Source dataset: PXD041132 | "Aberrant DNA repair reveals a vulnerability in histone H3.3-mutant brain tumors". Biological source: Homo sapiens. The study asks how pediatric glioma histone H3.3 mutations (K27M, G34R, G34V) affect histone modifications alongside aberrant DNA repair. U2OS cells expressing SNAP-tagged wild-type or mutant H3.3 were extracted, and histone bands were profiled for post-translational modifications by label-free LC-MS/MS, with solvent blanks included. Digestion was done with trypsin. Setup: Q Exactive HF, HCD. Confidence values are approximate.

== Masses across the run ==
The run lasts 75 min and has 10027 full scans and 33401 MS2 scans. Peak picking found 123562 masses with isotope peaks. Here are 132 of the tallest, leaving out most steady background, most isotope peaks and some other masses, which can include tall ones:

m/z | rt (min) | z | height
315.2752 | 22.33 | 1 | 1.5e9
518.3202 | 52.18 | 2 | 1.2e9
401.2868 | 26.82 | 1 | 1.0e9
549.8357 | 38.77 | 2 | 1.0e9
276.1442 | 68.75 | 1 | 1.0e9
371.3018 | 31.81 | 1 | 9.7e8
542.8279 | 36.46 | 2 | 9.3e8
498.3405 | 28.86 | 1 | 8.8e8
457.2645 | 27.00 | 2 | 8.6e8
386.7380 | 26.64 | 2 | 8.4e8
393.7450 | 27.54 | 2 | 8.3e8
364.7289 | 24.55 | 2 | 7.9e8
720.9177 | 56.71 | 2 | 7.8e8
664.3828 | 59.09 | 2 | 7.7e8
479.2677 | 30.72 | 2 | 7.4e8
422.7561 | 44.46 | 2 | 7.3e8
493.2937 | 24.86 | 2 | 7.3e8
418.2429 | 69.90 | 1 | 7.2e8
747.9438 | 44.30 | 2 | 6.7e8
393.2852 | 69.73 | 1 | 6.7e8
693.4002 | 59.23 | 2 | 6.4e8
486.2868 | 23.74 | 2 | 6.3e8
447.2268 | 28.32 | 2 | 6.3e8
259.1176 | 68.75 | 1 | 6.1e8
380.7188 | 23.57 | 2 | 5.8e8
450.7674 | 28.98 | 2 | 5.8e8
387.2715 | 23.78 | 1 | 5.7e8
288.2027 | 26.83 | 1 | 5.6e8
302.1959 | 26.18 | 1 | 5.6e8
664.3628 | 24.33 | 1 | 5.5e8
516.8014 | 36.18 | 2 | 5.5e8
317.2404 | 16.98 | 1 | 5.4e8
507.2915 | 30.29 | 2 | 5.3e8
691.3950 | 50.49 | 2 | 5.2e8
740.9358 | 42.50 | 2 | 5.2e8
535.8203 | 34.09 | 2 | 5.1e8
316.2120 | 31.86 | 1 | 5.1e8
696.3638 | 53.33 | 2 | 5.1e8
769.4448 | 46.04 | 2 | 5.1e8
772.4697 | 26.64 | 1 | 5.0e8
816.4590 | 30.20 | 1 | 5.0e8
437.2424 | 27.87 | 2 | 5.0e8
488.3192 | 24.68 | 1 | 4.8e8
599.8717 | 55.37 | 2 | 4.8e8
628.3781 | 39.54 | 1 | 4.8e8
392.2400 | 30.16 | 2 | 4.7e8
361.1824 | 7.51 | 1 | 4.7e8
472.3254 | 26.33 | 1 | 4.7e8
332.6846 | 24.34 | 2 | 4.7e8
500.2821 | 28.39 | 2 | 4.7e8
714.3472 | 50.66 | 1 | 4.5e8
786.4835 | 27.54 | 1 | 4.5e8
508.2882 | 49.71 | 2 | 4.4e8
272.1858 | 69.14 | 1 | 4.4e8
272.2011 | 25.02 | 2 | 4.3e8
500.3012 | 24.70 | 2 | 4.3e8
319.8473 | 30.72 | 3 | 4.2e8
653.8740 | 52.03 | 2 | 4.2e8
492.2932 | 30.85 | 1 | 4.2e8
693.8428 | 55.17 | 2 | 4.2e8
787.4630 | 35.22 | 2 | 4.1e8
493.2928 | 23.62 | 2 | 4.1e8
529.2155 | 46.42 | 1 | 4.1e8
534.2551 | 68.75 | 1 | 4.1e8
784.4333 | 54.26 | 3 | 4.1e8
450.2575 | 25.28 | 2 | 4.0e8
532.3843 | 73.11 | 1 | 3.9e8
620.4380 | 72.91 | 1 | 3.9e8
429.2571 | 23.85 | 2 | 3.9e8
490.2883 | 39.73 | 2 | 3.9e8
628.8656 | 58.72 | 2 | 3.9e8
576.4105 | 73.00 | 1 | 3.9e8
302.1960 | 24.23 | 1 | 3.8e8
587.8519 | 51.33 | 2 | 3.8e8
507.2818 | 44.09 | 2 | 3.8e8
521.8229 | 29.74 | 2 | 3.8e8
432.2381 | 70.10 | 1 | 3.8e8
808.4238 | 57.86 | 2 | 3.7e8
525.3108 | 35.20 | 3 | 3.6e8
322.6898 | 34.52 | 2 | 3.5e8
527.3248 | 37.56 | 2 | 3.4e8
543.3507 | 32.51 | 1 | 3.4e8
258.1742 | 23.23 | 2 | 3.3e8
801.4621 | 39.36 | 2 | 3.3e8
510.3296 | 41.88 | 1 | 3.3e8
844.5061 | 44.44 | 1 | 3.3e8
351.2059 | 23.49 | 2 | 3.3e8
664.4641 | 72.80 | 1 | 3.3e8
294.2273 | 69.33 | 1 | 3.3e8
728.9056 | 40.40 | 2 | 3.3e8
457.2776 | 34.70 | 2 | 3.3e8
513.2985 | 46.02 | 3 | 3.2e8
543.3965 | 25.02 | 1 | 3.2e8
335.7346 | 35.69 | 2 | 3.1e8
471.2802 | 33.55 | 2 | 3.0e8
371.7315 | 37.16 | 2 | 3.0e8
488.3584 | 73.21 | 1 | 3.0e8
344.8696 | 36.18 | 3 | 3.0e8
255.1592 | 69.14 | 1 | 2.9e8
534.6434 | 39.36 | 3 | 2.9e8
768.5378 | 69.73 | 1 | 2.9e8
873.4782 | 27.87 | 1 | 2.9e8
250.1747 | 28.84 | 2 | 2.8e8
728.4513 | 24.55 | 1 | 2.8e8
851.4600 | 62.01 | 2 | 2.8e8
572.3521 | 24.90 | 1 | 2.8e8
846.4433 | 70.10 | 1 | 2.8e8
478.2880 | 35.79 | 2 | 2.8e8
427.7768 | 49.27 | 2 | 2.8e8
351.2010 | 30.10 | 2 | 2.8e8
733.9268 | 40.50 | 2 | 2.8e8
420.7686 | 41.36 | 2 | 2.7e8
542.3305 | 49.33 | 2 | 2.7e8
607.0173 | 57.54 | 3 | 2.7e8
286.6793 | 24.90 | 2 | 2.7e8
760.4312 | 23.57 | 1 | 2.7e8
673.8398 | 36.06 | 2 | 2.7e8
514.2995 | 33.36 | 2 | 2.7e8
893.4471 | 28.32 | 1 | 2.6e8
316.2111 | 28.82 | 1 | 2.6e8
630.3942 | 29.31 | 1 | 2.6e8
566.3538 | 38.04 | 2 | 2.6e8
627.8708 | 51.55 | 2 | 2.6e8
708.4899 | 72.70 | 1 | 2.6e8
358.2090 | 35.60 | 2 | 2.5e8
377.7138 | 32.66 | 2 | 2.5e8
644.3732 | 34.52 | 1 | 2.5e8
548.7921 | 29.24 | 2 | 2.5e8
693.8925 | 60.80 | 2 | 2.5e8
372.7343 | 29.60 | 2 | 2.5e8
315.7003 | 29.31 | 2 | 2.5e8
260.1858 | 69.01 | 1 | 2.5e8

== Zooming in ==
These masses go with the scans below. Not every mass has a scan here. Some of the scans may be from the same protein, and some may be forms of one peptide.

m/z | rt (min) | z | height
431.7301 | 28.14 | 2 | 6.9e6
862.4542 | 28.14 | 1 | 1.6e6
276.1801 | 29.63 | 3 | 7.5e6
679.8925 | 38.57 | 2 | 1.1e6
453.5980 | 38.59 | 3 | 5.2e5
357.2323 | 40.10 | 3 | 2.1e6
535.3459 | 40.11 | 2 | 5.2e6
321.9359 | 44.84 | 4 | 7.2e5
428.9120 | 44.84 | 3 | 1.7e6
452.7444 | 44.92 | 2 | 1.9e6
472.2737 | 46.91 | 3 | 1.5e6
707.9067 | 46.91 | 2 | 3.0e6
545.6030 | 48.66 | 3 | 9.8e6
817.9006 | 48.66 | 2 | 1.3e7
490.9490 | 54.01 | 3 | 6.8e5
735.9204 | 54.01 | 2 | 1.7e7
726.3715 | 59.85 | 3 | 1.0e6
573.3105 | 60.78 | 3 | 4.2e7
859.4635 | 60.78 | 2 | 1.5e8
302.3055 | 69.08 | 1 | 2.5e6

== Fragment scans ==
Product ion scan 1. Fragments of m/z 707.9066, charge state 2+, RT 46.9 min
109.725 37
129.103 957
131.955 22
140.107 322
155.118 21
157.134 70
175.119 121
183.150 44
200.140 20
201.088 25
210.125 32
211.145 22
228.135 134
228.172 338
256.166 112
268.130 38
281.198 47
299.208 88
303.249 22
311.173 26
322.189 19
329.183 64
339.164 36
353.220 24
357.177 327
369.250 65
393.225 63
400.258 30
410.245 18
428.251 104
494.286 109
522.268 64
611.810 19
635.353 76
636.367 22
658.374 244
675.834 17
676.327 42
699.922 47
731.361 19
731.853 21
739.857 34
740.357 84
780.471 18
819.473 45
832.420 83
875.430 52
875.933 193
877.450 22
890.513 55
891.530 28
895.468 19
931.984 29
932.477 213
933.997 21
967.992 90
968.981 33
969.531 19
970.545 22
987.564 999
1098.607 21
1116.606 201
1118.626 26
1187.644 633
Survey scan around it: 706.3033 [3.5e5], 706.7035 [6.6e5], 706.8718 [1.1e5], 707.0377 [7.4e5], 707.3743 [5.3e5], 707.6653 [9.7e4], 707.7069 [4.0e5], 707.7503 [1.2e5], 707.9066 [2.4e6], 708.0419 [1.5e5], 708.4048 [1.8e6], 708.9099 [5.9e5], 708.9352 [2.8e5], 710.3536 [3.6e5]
Rank 1: VKAEPAK[+56.0262]IEAFR, very likely
Peaks accounted for:
109.725 37 ?
129.103 957 ?
131.955 22 ?
140.107 322 ?
155.118 21 ?
157.134 70 ?
175.119 121 y1
183.150 44 ?
200.140 20 KA internal
201.088 25 AE internal
210.125 32 ?
211.145 22 b2-NH3
228.135 134 ?
228.172 338 b2
256.166 112 AK[+56.0262] internal
268.130 38 ?
281.198 47 b3-H2O
299.208 88 b3
303.249 22 ?
311.173 26 KAE-H2O internal
322.189 19 y2
329.183 64 KAE internal
339.164 36 ?
353.220 24 PAK[+56.0262] internal
357.177 327 ?
369.250 65 AK[+56.0262]I internal
393.225 63 y3
400.258 30 a4
410.245 18 y6++
428.251 104 b4
494.286 109 y8++
522.268 64 y4
611.810 19 ?
635.353 76 y5
636.367 22 ?
658.374 244 y11++
675.834 17 ?
676.327 42 ?
699.922 47 ?
731.361 19 ?
731.853 21 ?
739.857 34 ?
740.357 84 ?
780.471 18 b7
819.473 45 y6
832.420 83 ?
875.430 52 ?
875.933 193 ?
877.450 22 ?
890.513 55 y7
891.530 28 ?
895.468 19 ?
931.984 29 ?
932.477 213 ?
933.997 21 ?
967.992 90 ?
968.981 33 ?
969.531 19 ?
970.545 22 y8-NH3
987.564 999 y8
1098.607 21 ?
1116.606 201 y9
1118.626 26 ?
1187.644 633 y10

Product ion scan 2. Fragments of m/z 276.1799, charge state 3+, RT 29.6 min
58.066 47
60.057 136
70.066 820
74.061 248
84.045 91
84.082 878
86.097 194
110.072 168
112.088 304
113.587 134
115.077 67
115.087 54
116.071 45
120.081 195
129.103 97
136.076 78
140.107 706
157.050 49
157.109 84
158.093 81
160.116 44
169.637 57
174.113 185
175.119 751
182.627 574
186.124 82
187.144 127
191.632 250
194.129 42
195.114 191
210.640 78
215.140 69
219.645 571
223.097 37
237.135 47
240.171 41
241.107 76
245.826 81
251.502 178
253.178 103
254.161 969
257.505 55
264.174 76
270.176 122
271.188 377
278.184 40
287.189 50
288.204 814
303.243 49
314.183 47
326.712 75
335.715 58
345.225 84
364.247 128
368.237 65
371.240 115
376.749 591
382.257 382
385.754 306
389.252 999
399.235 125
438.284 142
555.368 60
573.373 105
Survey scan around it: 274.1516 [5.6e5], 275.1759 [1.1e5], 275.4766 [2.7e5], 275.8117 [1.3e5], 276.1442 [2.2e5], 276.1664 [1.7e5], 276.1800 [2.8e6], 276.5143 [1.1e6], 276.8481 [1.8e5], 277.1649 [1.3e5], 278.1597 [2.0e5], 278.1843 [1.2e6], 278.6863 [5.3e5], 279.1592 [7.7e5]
Rank 1: RTLPAIR, likely or RAPTLLR, long shot
Fragments explained for the first candidate:
58.066 47 ?
60.057 136 ?
70.066 820 immonium P
74.061 248 immonium T
84.045 91 ?
84.082 878 ?
86.097 194 immonium L/I
110.072 168 ?
112.088 304 immonium R-NH3
113.587 134 ?
115.077 67 ?
115.087 54 ?
116.071 45 ?
120.081 195 ?
129.103 97 ?
136.076 78 ?
140.107 706 ?
157.050 49 ?
157.109 84 y1-H2O
158.093 81 y1-NH3
160.116 44 ?
169.637 57 ?
174.113 185 ?
175.119 751 y1
182.627 574 ?
186.124 82 b3++
187.144 127 ?
191.632 250 ?
194.129 42 ?
195.114 191 ?
210.640 78 ?
215.140 69 ?
219.645 571 ?
223.097 37 ?
237.135 47 ?
240.171 41 ?
241.107 76 ?
245.826 81 ?
251.502 178 ?
253.178 103 ?
254.161 969 ?
257.505 55 ?
264.174 76 ?
270.176 122 precursor-H2O+++
271.188 377 ?
278.184 40 ?
287.189 50 ?
288.204 814 y2
303.243 49 ?
314.183 47 ?
326.712 75 b6++
335.715 58 y6++
345.225 84 ?
364.247 128 ?
368.237 65 ?
371.240 115 b3
376.749 591 ?
382.257 382 ?
385.754 306 ?
389.252 999 ?
399.235 125 ?
438.284 142 y4-H2O
555.368 60 ?
573.373 105 ?

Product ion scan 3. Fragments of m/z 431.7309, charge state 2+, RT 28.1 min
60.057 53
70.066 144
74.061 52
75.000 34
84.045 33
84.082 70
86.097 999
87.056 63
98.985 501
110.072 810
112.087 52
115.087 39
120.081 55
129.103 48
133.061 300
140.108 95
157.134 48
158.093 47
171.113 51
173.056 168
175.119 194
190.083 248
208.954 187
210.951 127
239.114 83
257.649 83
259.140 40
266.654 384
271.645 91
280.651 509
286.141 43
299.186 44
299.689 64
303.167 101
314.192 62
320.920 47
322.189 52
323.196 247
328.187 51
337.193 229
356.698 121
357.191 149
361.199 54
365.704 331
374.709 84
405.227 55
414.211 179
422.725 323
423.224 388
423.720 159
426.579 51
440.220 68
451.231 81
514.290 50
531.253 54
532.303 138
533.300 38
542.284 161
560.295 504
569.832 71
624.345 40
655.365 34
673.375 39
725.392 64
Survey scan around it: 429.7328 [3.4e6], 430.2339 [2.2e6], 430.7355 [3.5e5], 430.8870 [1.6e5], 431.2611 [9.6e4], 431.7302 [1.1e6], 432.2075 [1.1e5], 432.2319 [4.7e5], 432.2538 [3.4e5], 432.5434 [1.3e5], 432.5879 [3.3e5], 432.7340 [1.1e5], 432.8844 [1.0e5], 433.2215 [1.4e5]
Rank 1: HTK[+56.0262]HLGN, very likely
Peaks accounted for:
60.057 53 ?
70.066 144 ?
74.061 52 immonium T
75.000 34 ?
84.045 33 ?
84.082 70 ?
86.097 999 immonium L/I
87.056 63 immonium N
98.985 501 ?
110.072 810 immonium H
112.087 52 ?
115.087 39 ?
120.081 55 ?
129.103 48 ?
133.061 300 y1
140.108 95 ?
157.134 48 ?
158.093 47 ?
171.113 51 LG internal
173.056 168 y2-NH3
175.119 194 ?
190.083 248 y2
208.954 187 ?
210.951 127 ?
239.114 83 b2
257.649 83 ?
259.140 40 ?
266.654 384 ?
271.645 91 b4-H2O++
280.651 509 b4++
286.141 43 y3-NH3
299.186 44 ?
299.689 64 ?
303.167 101 y3
314.192 62 ?
320.920 47 ?
322.189 52 K[+56.0262]H internal
323.196 247 ?
328.187 51 b5-H2O++
337.193 229 b5++
356.698 121 b6-H2O++
357.191 149 b6-NH3++
361.199 54 ?
365.704 331 b6++
374.709 84 ?
405.227 55 b3-H2O
414.211 179 ?
422.725 323 precursor-H2O++
423.224 388 ?
423.720 159 ?
426.579 51 ?
440.220 68 ?
451.231 81 ?
514.290 50 ?
531.253 54 ?
532.303 138 a4
533.300 38 ?
542.284 161 b4-H2O
560.295 504 b4
569.832 71 ?
624.345 40 y5
655.365 34 b5-H2O
673.375 39 b5
725.392 64 y6

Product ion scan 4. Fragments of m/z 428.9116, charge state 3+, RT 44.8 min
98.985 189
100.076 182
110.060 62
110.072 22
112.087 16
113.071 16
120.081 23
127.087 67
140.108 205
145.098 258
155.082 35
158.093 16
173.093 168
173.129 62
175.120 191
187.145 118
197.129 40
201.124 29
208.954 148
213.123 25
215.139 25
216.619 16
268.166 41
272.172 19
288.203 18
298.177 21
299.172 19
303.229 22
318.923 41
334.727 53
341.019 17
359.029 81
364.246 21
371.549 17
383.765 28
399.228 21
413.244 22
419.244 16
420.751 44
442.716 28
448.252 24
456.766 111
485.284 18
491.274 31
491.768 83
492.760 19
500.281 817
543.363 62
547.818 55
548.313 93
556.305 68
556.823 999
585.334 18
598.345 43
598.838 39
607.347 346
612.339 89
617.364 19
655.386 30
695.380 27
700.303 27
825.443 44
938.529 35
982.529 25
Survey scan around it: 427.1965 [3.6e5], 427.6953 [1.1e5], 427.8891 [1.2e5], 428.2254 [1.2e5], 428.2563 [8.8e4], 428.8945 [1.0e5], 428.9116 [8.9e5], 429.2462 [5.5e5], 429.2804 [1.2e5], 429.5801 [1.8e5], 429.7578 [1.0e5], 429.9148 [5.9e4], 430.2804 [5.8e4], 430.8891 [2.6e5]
Rank 1: ATLSSIRHMIR, near certain
Peaks accounted for:
98.985 189 ?
100.076 182 ?
110.060 62 ?
110.072 22 immonium H
112.087 16 immonium R-NH3
113.071 16 ?
120.081 23 ?
127.087 67 ?
140.108 205 ?
145.098 258 a2
155.082 35 b2-H2O
158.093 16 y1-NH3
173.093 168 b2
173.129 62 LS-CO internal
175.120 191 y1
187.145 118 TL-CO internal
197.129 40 TL-H2O internal
201.124 29 LS internal
208.954 148 ?
213.123 25 ?
215.139 25 TL internal
216.619 16 ?
268.166 41 b3-H2O
272.172 19 ?
288.203 18 y2
298.177 21 ?
299.172 19 ?
303.229 22 ?
318.923 41 ?
334.727 53 ?
341.019 17 ?
359.029 81 ?
364.246 21 ?
371.549 17 y9+++
383.765 28 ?
399.228 21 ?
413.244 22 y6++
419.244 16 y3
420.751 44 ?
442.716 28 ?
448.252 24 y7-NH3++
456.766 111 y7++
485.284 18 ?
491.274 31 y8-H2O++
491.768 83 y8-NH3++
492.760 19 ?
500.281 817 y8++
543.363 62 ?
547.818 55 y9-H2O++
548.313 93 y9-NH3++
556.305 68 y4
556.823 999 y9++
585.334 18 ?
598.345 43 y10-H2O++
598.838 39 y10-NH3++
607.347 346 y10++
612.339 89 ?
617.364 19 ?
655.386 30 ?
695.380 27 y5-NH3
700.303 27 ?
825.443 44 ?
938.529 35 ?
982.529 25 y8-NH3

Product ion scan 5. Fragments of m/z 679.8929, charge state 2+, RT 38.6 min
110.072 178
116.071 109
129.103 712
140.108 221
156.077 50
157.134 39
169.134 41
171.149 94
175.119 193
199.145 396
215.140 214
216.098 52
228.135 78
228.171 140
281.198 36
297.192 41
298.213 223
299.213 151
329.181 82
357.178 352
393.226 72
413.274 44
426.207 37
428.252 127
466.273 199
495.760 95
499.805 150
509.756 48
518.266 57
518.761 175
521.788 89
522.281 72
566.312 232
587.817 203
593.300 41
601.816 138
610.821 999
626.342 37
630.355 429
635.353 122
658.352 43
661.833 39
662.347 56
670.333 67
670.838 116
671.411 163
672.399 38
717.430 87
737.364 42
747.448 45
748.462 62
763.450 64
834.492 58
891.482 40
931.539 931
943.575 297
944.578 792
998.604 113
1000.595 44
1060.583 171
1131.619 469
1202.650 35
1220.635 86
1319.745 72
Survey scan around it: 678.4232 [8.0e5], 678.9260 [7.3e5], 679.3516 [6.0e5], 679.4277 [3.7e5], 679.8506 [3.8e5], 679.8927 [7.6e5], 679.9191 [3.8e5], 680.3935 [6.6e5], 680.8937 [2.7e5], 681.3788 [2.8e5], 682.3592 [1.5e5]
Relative to scan 1, this peptide measures about 56.03 Da lighter. The peaks in common include that scan's b2, b3, b4, y1, y3 and y5. Moved by the same mass, divided by the ion's charge: scan 1's y6 to 763.450, y7 to 834.492, y8 to 931.539, y8++ to 466.273, y9 to 1060.583.
Rank 1: VKAEPAKIEAFR, near certain
Peaks accounted for:
110.072 178 ?
116.071 109 ?
129.103 712 ?
140.108 221 ?
156.077 50 ?
157.134 39 ?
169.134 41 ?
171.149 94 ?
175.119 193 y1
199.145 396 ?
215.140 214 ?
216.098 52 ?
228.135 78 ?
228.171 140 b2
281.198 36 b3-H2O
297.192 41 PAK internal
298.213 223 ?
299.213 151 b3
329.181 82 KAE internal
357.178 352 ?
393.226 72 y3
413.274 44 ?
426.207 37 ?
428.252 127 b4
466.273 199 y8++
495.760 95 ?
499.805 150 ?
509.756 48 ?
518.266 57 ?
518.761 175 ?
521.788 89 y9-H2O++
522.281 72 y9-NH3++
566.312 232 y10++
587.817 203 ?
593.300 41 ?
601.816 138 ?
610.821 999 ?
626.342 37 ?
630.355 429 y11++
635.353 122 y5
658.352 43 ?
661.833 39 ?
662.347 56 ?
670.333 67 ?
670.838 116 ?
671.411 163 ?
672.399 38 ?
717.430 87 ?
737.364 42 ?
747.448 45 ?
748.462 62 ?
763.450 64 y6
834.492 58 y7
891.482 40 ?
931.539 931 y8
943.575 297 ?
944.578 792 ?
998.604 113 ?
1000.595 44 ?
1060.583 171 y9
1131.619 469 y10
1202.650 35 ?
1220.635 86 ?
1319.745 72 ?

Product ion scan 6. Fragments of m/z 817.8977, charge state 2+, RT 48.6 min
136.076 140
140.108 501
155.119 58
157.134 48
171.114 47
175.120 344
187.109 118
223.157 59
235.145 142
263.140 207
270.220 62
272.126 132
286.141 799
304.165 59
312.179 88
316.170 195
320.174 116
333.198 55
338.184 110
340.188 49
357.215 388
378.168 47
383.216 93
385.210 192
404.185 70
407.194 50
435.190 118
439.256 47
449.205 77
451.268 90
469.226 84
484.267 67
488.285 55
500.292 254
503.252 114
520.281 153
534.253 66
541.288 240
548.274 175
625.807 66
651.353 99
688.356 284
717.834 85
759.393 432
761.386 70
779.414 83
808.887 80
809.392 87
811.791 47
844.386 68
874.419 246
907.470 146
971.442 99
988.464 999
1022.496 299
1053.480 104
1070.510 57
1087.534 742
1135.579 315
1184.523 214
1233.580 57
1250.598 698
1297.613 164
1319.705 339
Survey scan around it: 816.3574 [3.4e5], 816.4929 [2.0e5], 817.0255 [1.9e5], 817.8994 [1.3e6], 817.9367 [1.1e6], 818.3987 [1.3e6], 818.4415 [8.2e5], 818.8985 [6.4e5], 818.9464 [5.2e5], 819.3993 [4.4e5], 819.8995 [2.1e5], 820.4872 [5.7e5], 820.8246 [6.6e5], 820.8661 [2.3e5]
Rank 1: LGDVYVNDAFGTAHR, near certain
Peaks accounted for:
136.076 140 immonium Y
140.108 501 ?
155.119 58 ?
157.134 48 ?
171.114 47 b2
175.120 344 y1
187.109 118 ?
223.157 59 ?
235.145 142 VY-CO internal
263.140 207 VY internal
270.220 62 ?
272.126 132 GDV internal
286.141 799 b3
304.165 59 ?
312.179 88 y2
316.170 195 ?
320.174 116 ?
333.198 55 ?
338.184 110 ?
340.188 49 ?
357.215 388 a4
378.168 47 DVY internal
383.216 93 y3
385.210 192 b4
404.185 70 ?
407.194 50 ?
435.190 118 GDVY internal
439.256 47 ?
449.205 77 ?
451.268 90 ?
469.226 84 ?
484.267 67 y4
488.285 55 ?
500.292 254 ?
503.252 114 ?
520.281 153 a5
534.253 66 ?
541.288 240 y5
548.274 175 b5
625.807 66 y11++
651.353 99 ?
688.356 284 y6
717.834 85 ?
759.393 432 y7
761.386 70 b7
779.414 83 ?
808.887 80 ?
809.392 87 precursor-NH3++
811.791 47 ?
844.386 68 ?
874.419 246 y8
907.470 146 ?
971.442 99 y9-NH3
988.464 999 y9
1022.496 299 ?
1053.480 104 ?
1070.510 57 y10-NH3
1087.534 742 y10
1135.579 315 ?
1184.523 214 ?
1233.580 57 y11-NH3
1250.598 698 y11
1297.613 164 ?
1319.705 339 ?

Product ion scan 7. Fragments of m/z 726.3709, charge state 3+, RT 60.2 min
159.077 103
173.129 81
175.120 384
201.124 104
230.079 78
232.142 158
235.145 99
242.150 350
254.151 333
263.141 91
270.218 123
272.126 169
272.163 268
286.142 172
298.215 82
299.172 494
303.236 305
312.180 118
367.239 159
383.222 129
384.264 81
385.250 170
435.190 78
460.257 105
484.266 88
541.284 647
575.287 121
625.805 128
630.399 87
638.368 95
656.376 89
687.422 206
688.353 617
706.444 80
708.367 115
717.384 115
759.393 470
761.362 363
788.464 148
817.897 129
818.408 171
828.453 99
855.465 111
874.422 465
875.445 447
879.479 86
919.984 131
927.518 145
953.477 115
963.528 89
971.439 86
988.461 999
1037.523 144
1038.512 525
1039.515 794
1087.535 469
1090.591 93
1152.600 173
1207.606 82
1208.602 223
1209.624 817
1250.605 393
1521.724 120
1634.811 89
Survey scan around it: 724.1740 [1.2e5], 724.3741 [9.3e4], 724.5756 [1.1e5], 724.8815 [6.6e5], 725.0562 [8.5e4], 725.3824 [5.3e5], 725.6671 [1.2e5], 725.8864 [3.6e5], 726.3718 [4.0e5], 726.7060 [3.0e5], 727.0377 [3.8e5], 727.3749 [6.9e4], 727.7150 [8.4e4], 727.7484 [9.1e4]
Against scan 6, the neutral mass is about 542.31 Da heavier. Shared peaks include that scan's y5, y6, y7, y8, y9, y10, y11 and y11++. Moved by the same mass: that scan's b3 to 828.453 (b8 here), b4 to 927.518 (b9 here), b5 to 1090.591 (b10 here).
Rank 1: ASLSK[+56.0262]LGDVYVNDAFGTAHR, very likely
Peaks accounted for:
159.077 103 b2
173.129 81 SL-CO internal
175.120 384 y1
201.124 104 SL internal
230.079 78 ND internal
232.142 158 ?
235.145 99 VY-CO internal
242.150 350 ?
254.151 333 b3-H2O
263.141 91 VY internal
270.218 123 K[+56.0262]L-CO internal
272.126 169 GDV internal
272.163 268 b3
286.142 172 LGD internal
298.215 82 K[+56.0262]L internal
299.172 494 ?
303.236 305 ?
312.180 118 y2
367.239 159 ?
383.222 129 y3
384.264 81 ?
385.250 170 ?
435.190 78 GDVY internal
460.257 105 ?
484.266 88 y4
541.284 647 y5
575.287 121 ?
625.805 128 y11++
630.399 87 ?
638.368 95 ?
656.376 89 ?
687.422 206 ?
688.353 617 y6
706.444 80 ?
708.367 115 ?
717.384 115 ?
759.393 470 y7
761.362 363 y14++
788.464 148 ?
817.897 129 y15++
818.408 171 ?
828.453 99 b8
855.465 111 ?
874.422 465 y8
875.445 447 ?
879.479 86 ?
919.984 131 ?
927.518 145 b9
953.477 115 y17++
963.528 89 ?
971.439 86 y9-NH3
988.461 999 y9
1037.523 144 ?
1038.512 525 ?
1039.515 794 ?
1087.535 469 y10
1090.591 93 b10
1152.600 173 ?
1207.606 82 ?
1208.602 223 ?
1209.624 817 ?
1250.605 393 y11
1521.724 120 y14
1634.811 89 y15

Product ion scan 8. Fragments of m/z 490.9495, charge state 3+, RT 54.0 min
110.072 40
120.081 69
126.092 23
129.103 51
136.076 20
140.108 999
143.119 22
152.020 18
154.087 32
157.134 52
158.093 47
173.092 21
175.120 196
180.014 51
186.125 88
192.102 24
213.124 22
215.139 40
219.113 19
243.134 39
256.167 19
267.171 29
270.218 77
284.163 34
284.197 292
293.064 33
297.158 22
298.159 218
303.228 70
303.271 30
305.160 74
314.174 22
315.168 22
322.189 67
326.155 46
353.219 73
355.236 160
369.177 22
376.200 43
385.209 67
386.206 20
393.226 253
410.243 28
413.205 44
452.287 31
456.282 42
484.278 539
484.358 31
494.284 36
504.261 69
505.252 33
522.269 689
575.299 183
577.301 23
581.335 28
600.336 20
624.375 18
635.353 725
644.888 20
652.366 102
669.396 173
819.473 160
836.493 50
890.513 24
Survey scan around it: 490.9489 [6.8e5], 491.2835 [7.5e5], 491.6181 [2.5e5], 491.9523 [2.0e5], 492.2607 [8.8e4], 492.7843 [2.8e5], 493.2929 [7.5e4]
Relative to scan 1, the neutral mass is about 56.03 Da heavier. The peaks in common include scan 1's y2, y3, y4, y5, y6, y6++, y7 and y8++. Shifted by that mass: that scan's b2 to 284.197, b3 to 355.236, b4 to 484.278, b7 to 836.493.
Rank 1: VK[+56.0262]AEPAK[+56.0262]IEAFR, very likely
Peaks accounted for:
110.072 40 ?
120.081 69 immonium F
126.092 23 ?
129.103 51 ?
136.076 20 ?
140.108 999 ?
143.119 22 ?
152.020 18 ?
154.087 32 ?
157.134 52 ?
158.093 47 y1-NH3
173.092 21 ?
175.120 196 y1
180.014 51 ?
186.125 88 ?
192.102 24 ?
213.124 22 ?
215.139 40 IE-CO internal
219.113 19 AF internal
243.134 39 IE internal
256.167 19 K[+56.0262]A internal
267.171 29 b2-NH3
270.218 77 ?
284.163 34 ?
284.197 292 b2
293.064 33 ?
297.158 22 ?
298.159 218 ?
303.228 70 ?
303.271 30 ?
305.160 74 y2-NH3
314.174 22 IEA internal
315.168 22 ?
322.189 67 y2
326.155 46 ?
353.219 73 PAK[+56.0262] internal
355.236 160 b3
369.177 22 AEPA internal
376.200 43 y3-NH3
385.209 67 K[+56.0262]AE internal
386.206 20 ?
393.226 253 y3
410.243 28 y6++
413.205 44 ?
452.287 31 ?
456.282 42 a4
484.278 539 b4
484.358 31 ?
494.284 36 y8++
504.261 69 y4-H2O
505.252 33 ?
522.269 689 y4
575.299 183 ?
577.301 23 ?
581.335 28 b5
600.336 20 ?
624.375 18 a6
635.353 725 y5
644.888 20 ?
652.366 102 b6
669.396 173 ?
819.473 160 y6
836.493 50 b7
890.513 24 y7

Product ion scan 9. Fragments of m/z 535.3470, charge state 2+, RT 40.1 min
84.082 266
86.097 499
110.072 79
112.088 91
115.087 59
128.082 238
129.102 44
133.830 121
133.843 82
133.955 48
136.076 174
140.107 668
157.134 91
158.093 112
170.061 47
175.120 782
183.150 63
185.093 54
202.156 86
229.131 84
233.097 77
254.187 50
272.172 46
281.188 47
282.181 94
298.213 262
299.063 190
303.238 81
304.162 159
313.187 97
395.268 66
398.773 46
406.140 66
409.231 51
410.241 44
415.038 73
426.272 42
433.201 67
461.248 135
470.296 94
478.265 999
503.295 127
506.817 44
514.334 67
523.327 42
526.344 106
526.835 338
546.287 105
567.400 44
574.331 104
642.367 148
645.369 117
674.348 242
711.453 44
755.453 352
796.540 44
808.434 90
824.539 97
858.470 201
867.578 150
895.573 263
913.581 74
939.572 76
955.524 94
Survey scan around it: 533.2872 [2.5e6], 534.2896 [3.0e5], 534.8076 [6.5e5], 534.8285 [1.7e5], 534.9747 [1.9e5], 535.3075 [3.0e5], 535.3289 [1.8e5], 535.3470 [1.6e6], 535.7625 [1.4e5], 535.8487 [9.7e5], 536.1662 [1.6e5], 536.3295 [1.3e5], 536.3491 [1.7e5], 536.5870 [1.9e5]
Rank 1: LK[+56.0262]IRGSLAR, very likely
Peaks accounted for:
84.082 266 ?
86.097 499 immonium L/I
110.072 79 ?
112.088 91 immonium R-NH3
115.087 59 ?
128.082 238 ?
129.102 44 ?
133.830 121 ?
133.843 82 ?
133.955 48 ?
136.076 174 ?
140.107 668 ?
157.134 91 ?
158.093 112 y1-NH3
170.061 47 ?
175.120 782 y1
183.150 63 ?
185.093 54 ?
202.156 86 ?
229.131 84 y2-NH3
233.097 77 ?
254.187 50 ?
272.172 46 ?
281.188 47 b2-NH3
282.181 94 ?
298.213 262 b2
299.063 190 ?
303.238 81 ?
304.162 159 ?
313.187 97 ?
395.268 66 ?
398.773 46 ?
406.140 66 ?
409.231 51 ?
410.241 44 ?
415.038 73 ?
426.272 42 ?
433.201 67 ?
461.248 135 ?
470.296 94 y8-NH3++
478.265 999 ?
503.295 127 y5
506.817 44 ?
514.334 67 ?
523.327 42 ?
526.344 106 precursor-H2O++
526.835 338 precursor-NH3++
546.287 105 ?
567.400 44 b4
574.331 104 ?
642.367 148 y6-NH3
645.369 117 ?
674.348 242 ?
711.453 44 b6
755.453 352 y7-NH3
796.540 44 a7
808.434 90 ?
824.539 97 b7
858.470 201 ?
867.578 150 a8
895.573 263 b8
913.581 74 ?
939.572 76 y8-NH3
955.524 94 ?

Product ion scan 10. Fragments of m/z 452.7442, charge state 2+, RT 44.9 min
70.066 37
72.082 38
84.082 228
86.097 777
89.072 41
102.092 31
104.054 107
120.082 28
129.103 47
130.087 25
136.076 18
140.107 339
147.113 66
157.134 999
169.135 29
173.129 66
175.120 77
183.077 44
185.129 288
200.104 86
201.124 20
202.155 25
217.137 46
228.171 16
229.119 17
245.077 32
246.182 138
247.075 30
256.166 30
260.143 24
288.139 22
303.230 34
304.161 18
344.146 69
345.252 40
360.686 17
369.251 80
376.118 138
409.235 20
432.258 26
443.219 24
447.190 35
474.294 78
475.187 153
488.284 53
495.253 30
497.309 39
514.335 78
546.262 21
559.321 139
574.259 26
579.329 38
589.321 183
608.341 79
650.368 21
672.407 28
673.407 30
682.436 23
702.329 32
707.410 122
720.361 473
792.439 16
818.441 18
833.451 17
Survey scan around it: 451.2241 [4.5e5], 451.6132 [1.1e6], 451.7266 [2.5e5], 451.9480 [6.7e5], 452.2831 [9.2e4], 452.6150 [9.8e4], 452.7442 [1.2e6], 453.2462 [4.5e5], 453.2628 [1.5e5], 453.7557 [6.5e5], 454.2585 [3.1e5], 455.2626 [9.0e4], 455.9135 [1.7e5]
Rank 1: ALMDEVVK, near certain
Peaks accounted for:
70.066 37 ?
72.082 38 immonium V
84.082 228 immonium K-NH3
86.097 777 immonium L/I
89.072 41 ?
102.092 31 ?
104.054 107 immonium M
120.082 28 ?
129.103 47 y1-H2O
130.087 25 y1-NH3
136.076 18 ?
140.107 339 ?
147.113 66 y1
157.134 999 a2
169.135 29 ?
173.129 66 ?
175.120 77 ?
183.077 44 ?
185.129 288 b2
200.104 86 ?
201.124 20 EV-CO internal
202.155 25 ?
217.137 46 ?
228.171 16 y2-H2O
229.119 17 EV internal
245.077 32 DE internal
246.182 138 y2
247.075 30 MD internal
256.166 30 ?
260.143 24 ?
288.139 22 ?
303.230 34 ?
304.161 18 ?
344.146 69 DEV internal
345.252 40 y3
360.686 17 y6++
369.251 80 ?
376.118 138 MDE internal
409.235 20 ?
432.258 26 ?
443.219 24 ?
447.190 35 ?
474.294 78 y4
475.187 153 MDEV internal
488.284 53 ?
495.253 30 ?
497.309 39 ?
514.335 78 ?
546.262 21 ?
559.321 139 ?
574.259 26 ?
579.329 38 ?
589.321 183 y5
608.341 79 ?
650.368 21 ?
672.407 28 ?
673.407 30 ?
682.436 23 ?
702.329 32 ?
707.410 122 ?
720.361 473 y6
792.439 16 ?
818.441 18 ?
833.451 17 y7

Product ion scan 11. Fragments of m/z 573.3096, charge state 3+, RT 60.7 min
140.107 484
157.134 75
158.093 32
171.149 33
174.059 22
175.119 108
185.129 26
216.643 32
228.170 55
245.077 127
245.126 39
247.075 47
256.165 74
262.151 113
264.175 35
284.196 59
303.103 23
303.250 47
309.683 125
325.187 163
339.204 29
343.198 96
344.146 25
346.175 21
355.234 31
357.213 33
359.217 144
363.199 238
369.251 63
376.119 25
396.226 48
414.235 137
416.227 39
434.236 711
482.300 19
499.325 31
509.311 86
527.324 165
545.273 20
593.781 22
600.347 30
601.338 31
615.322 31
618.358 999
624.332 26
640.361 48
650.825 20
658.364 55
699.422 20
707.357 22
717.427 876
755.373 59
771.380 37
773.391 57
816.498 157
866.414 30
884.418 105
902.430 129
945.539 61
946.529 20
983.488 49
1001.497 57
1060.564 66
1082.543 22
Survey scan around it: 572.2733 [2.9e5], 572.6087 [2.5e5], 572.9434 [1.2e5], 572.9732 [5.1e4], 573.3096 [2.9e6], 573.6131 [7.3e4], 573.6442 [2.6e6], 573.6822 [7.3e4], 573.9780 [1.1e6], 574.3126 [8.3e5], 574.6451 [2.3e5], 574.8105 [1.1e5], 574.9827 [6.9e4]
Rank 1: GTK[+56.0262]ALMDEVVK[+56.0262]ATSR, very likely
Peaks accounted for:
140.107 484 ?
157.134 75 AL-CO internal
158.093 32 y1-NH3
171.149 33 ?
174.059 22 ?
175.119 108 y1
185.129 26 AL internal
216.643 32 ?
228.170 55 K[+56.0262]A-CO internal
245.077 127 DE internal
245.126 39 y2-NH3
247.075 47 MD internal
256.165 74 K[+56.0262]A internal
262.151 113 y2
264.175 35 ?
284.196 59 VK[+56.0262] internal
303.103 23 ?
303.250 47 ?
309.683 125 y5++
325.187 163 b3-H2O
339.204 29 TK[+56.0262]A-H2O internal
343.198 96 b3
344.146 25 DEV internal
346.175 21 y3-NH3
355.234 31 VK[+56.0262]A internal
357.213 33 TK[+56.0262]A internal
359.217 144 y6++
363.199 238 y3
369.251 63 K[+56.0262]AL internal
376.119 25 MDE internal
396.226 48 b4-H2O
414.235 137 b4
416.227 39 y4-H2O
434.236 711 y4
482.300 19 ?
499.325 31 a5
509.311 86 b5-H2O
527.324 165 b5
545.273 20 ?
593.781 22 ?
600.347 30 y5-H2O
601.338 31 ?
615.322 31 ?
618.358 999 y5
624.332 26 ?
640.361 48 ?
650.825 20 ?
658.364 55 b6
699.422 20 y6-H2O
707.357 22 ?
717.427 876 y6
755.373 59 b7-H2O
771.380 37 ?
773.391 57 b7
816.498 157 y7
866.414 30 ?
884.418 105 b8-H2O
902.430 129 b8
945.539 61 y8
946.529 20 ?
983.488 49 b9-H2O
1001.497 57 b9
1060.564 66 y9
1082.543 22 ?

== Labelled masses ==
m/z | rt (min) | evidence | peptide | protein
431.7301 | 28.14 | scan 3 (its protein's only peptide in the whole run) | HTK[+56.0262]HLGN | ACOT13 (rests on one peptide)
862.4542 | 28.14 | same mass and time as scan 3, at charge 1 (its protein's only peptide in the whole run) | HTK[+56.0262]HLGN | ACOT13 (rests on one peptide)
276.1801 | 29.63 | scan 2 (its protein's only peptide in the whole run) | RTLPAIR (uncertain) | FTCD, if the peptide is right (rests on one peptide)
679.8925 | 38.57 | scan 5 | VKAEPAKIEAFR | PGK1
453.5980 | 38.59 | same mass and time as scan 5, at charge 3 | VKAEPAKIEAFR | PGK1
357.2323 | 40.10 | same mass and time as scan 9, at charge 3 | LK[+56.0262]IRGSLAR | RPS25
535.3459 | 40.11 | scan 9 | LK[+56.0262]IRGSLAR | RPS25
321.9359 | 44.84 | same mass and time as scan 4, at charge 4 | ATLSSIRHMIR | RPL28
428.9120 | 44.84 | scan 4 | ATLSSIRHMIR | RPL28
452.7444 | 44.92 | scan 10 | ALMDEVVK | PGK1
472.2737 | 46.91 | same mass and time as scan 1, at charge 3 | VKAEPAK[+56.0262]IEAFR | PGK1
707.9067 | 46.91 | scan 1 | VKAEPAK[+56.0262]IEAFR | PGK1
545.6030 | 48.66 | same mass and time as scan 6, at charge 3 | LGDVYVNDAFGTAHR | PGK1 (or a close relative)
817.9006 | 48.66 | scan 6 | LGDVYVNDAFGTAHR | PGK1 (or a close relative)
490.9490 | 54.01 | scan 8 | VK[+56.0262]AEPAK[+56.0262]IEAFR | PGK1
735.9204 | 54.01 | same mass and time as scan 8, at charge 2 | VK[+56.0262]AEPAK[+56.0262]IEAFR | PGK1
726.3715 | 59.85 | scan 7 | ASLSK[+56.0262]LGDVYVNDAFGTAHR | PGK1 (or a close relative)
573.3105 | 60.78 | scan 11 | GTK[+56.0262]ALMDEVVK[+56.0262]ATSR | PGK1
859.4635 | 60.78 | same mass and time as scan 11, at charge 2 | GTK[+56.0262]ALMDEVVK[+56.0262]ATSR | PGK1
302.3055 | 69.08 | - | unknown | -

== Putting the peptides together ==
- Scans 1, 5, 6, 7, 8, 10 and 11: 5 peptides of Phosphoglycerate kinase 1 (PGK1, P00558). These scans cover residues 140-171 and 351-365 of its 417 residues. 2 of the peptides could also come from a close relative.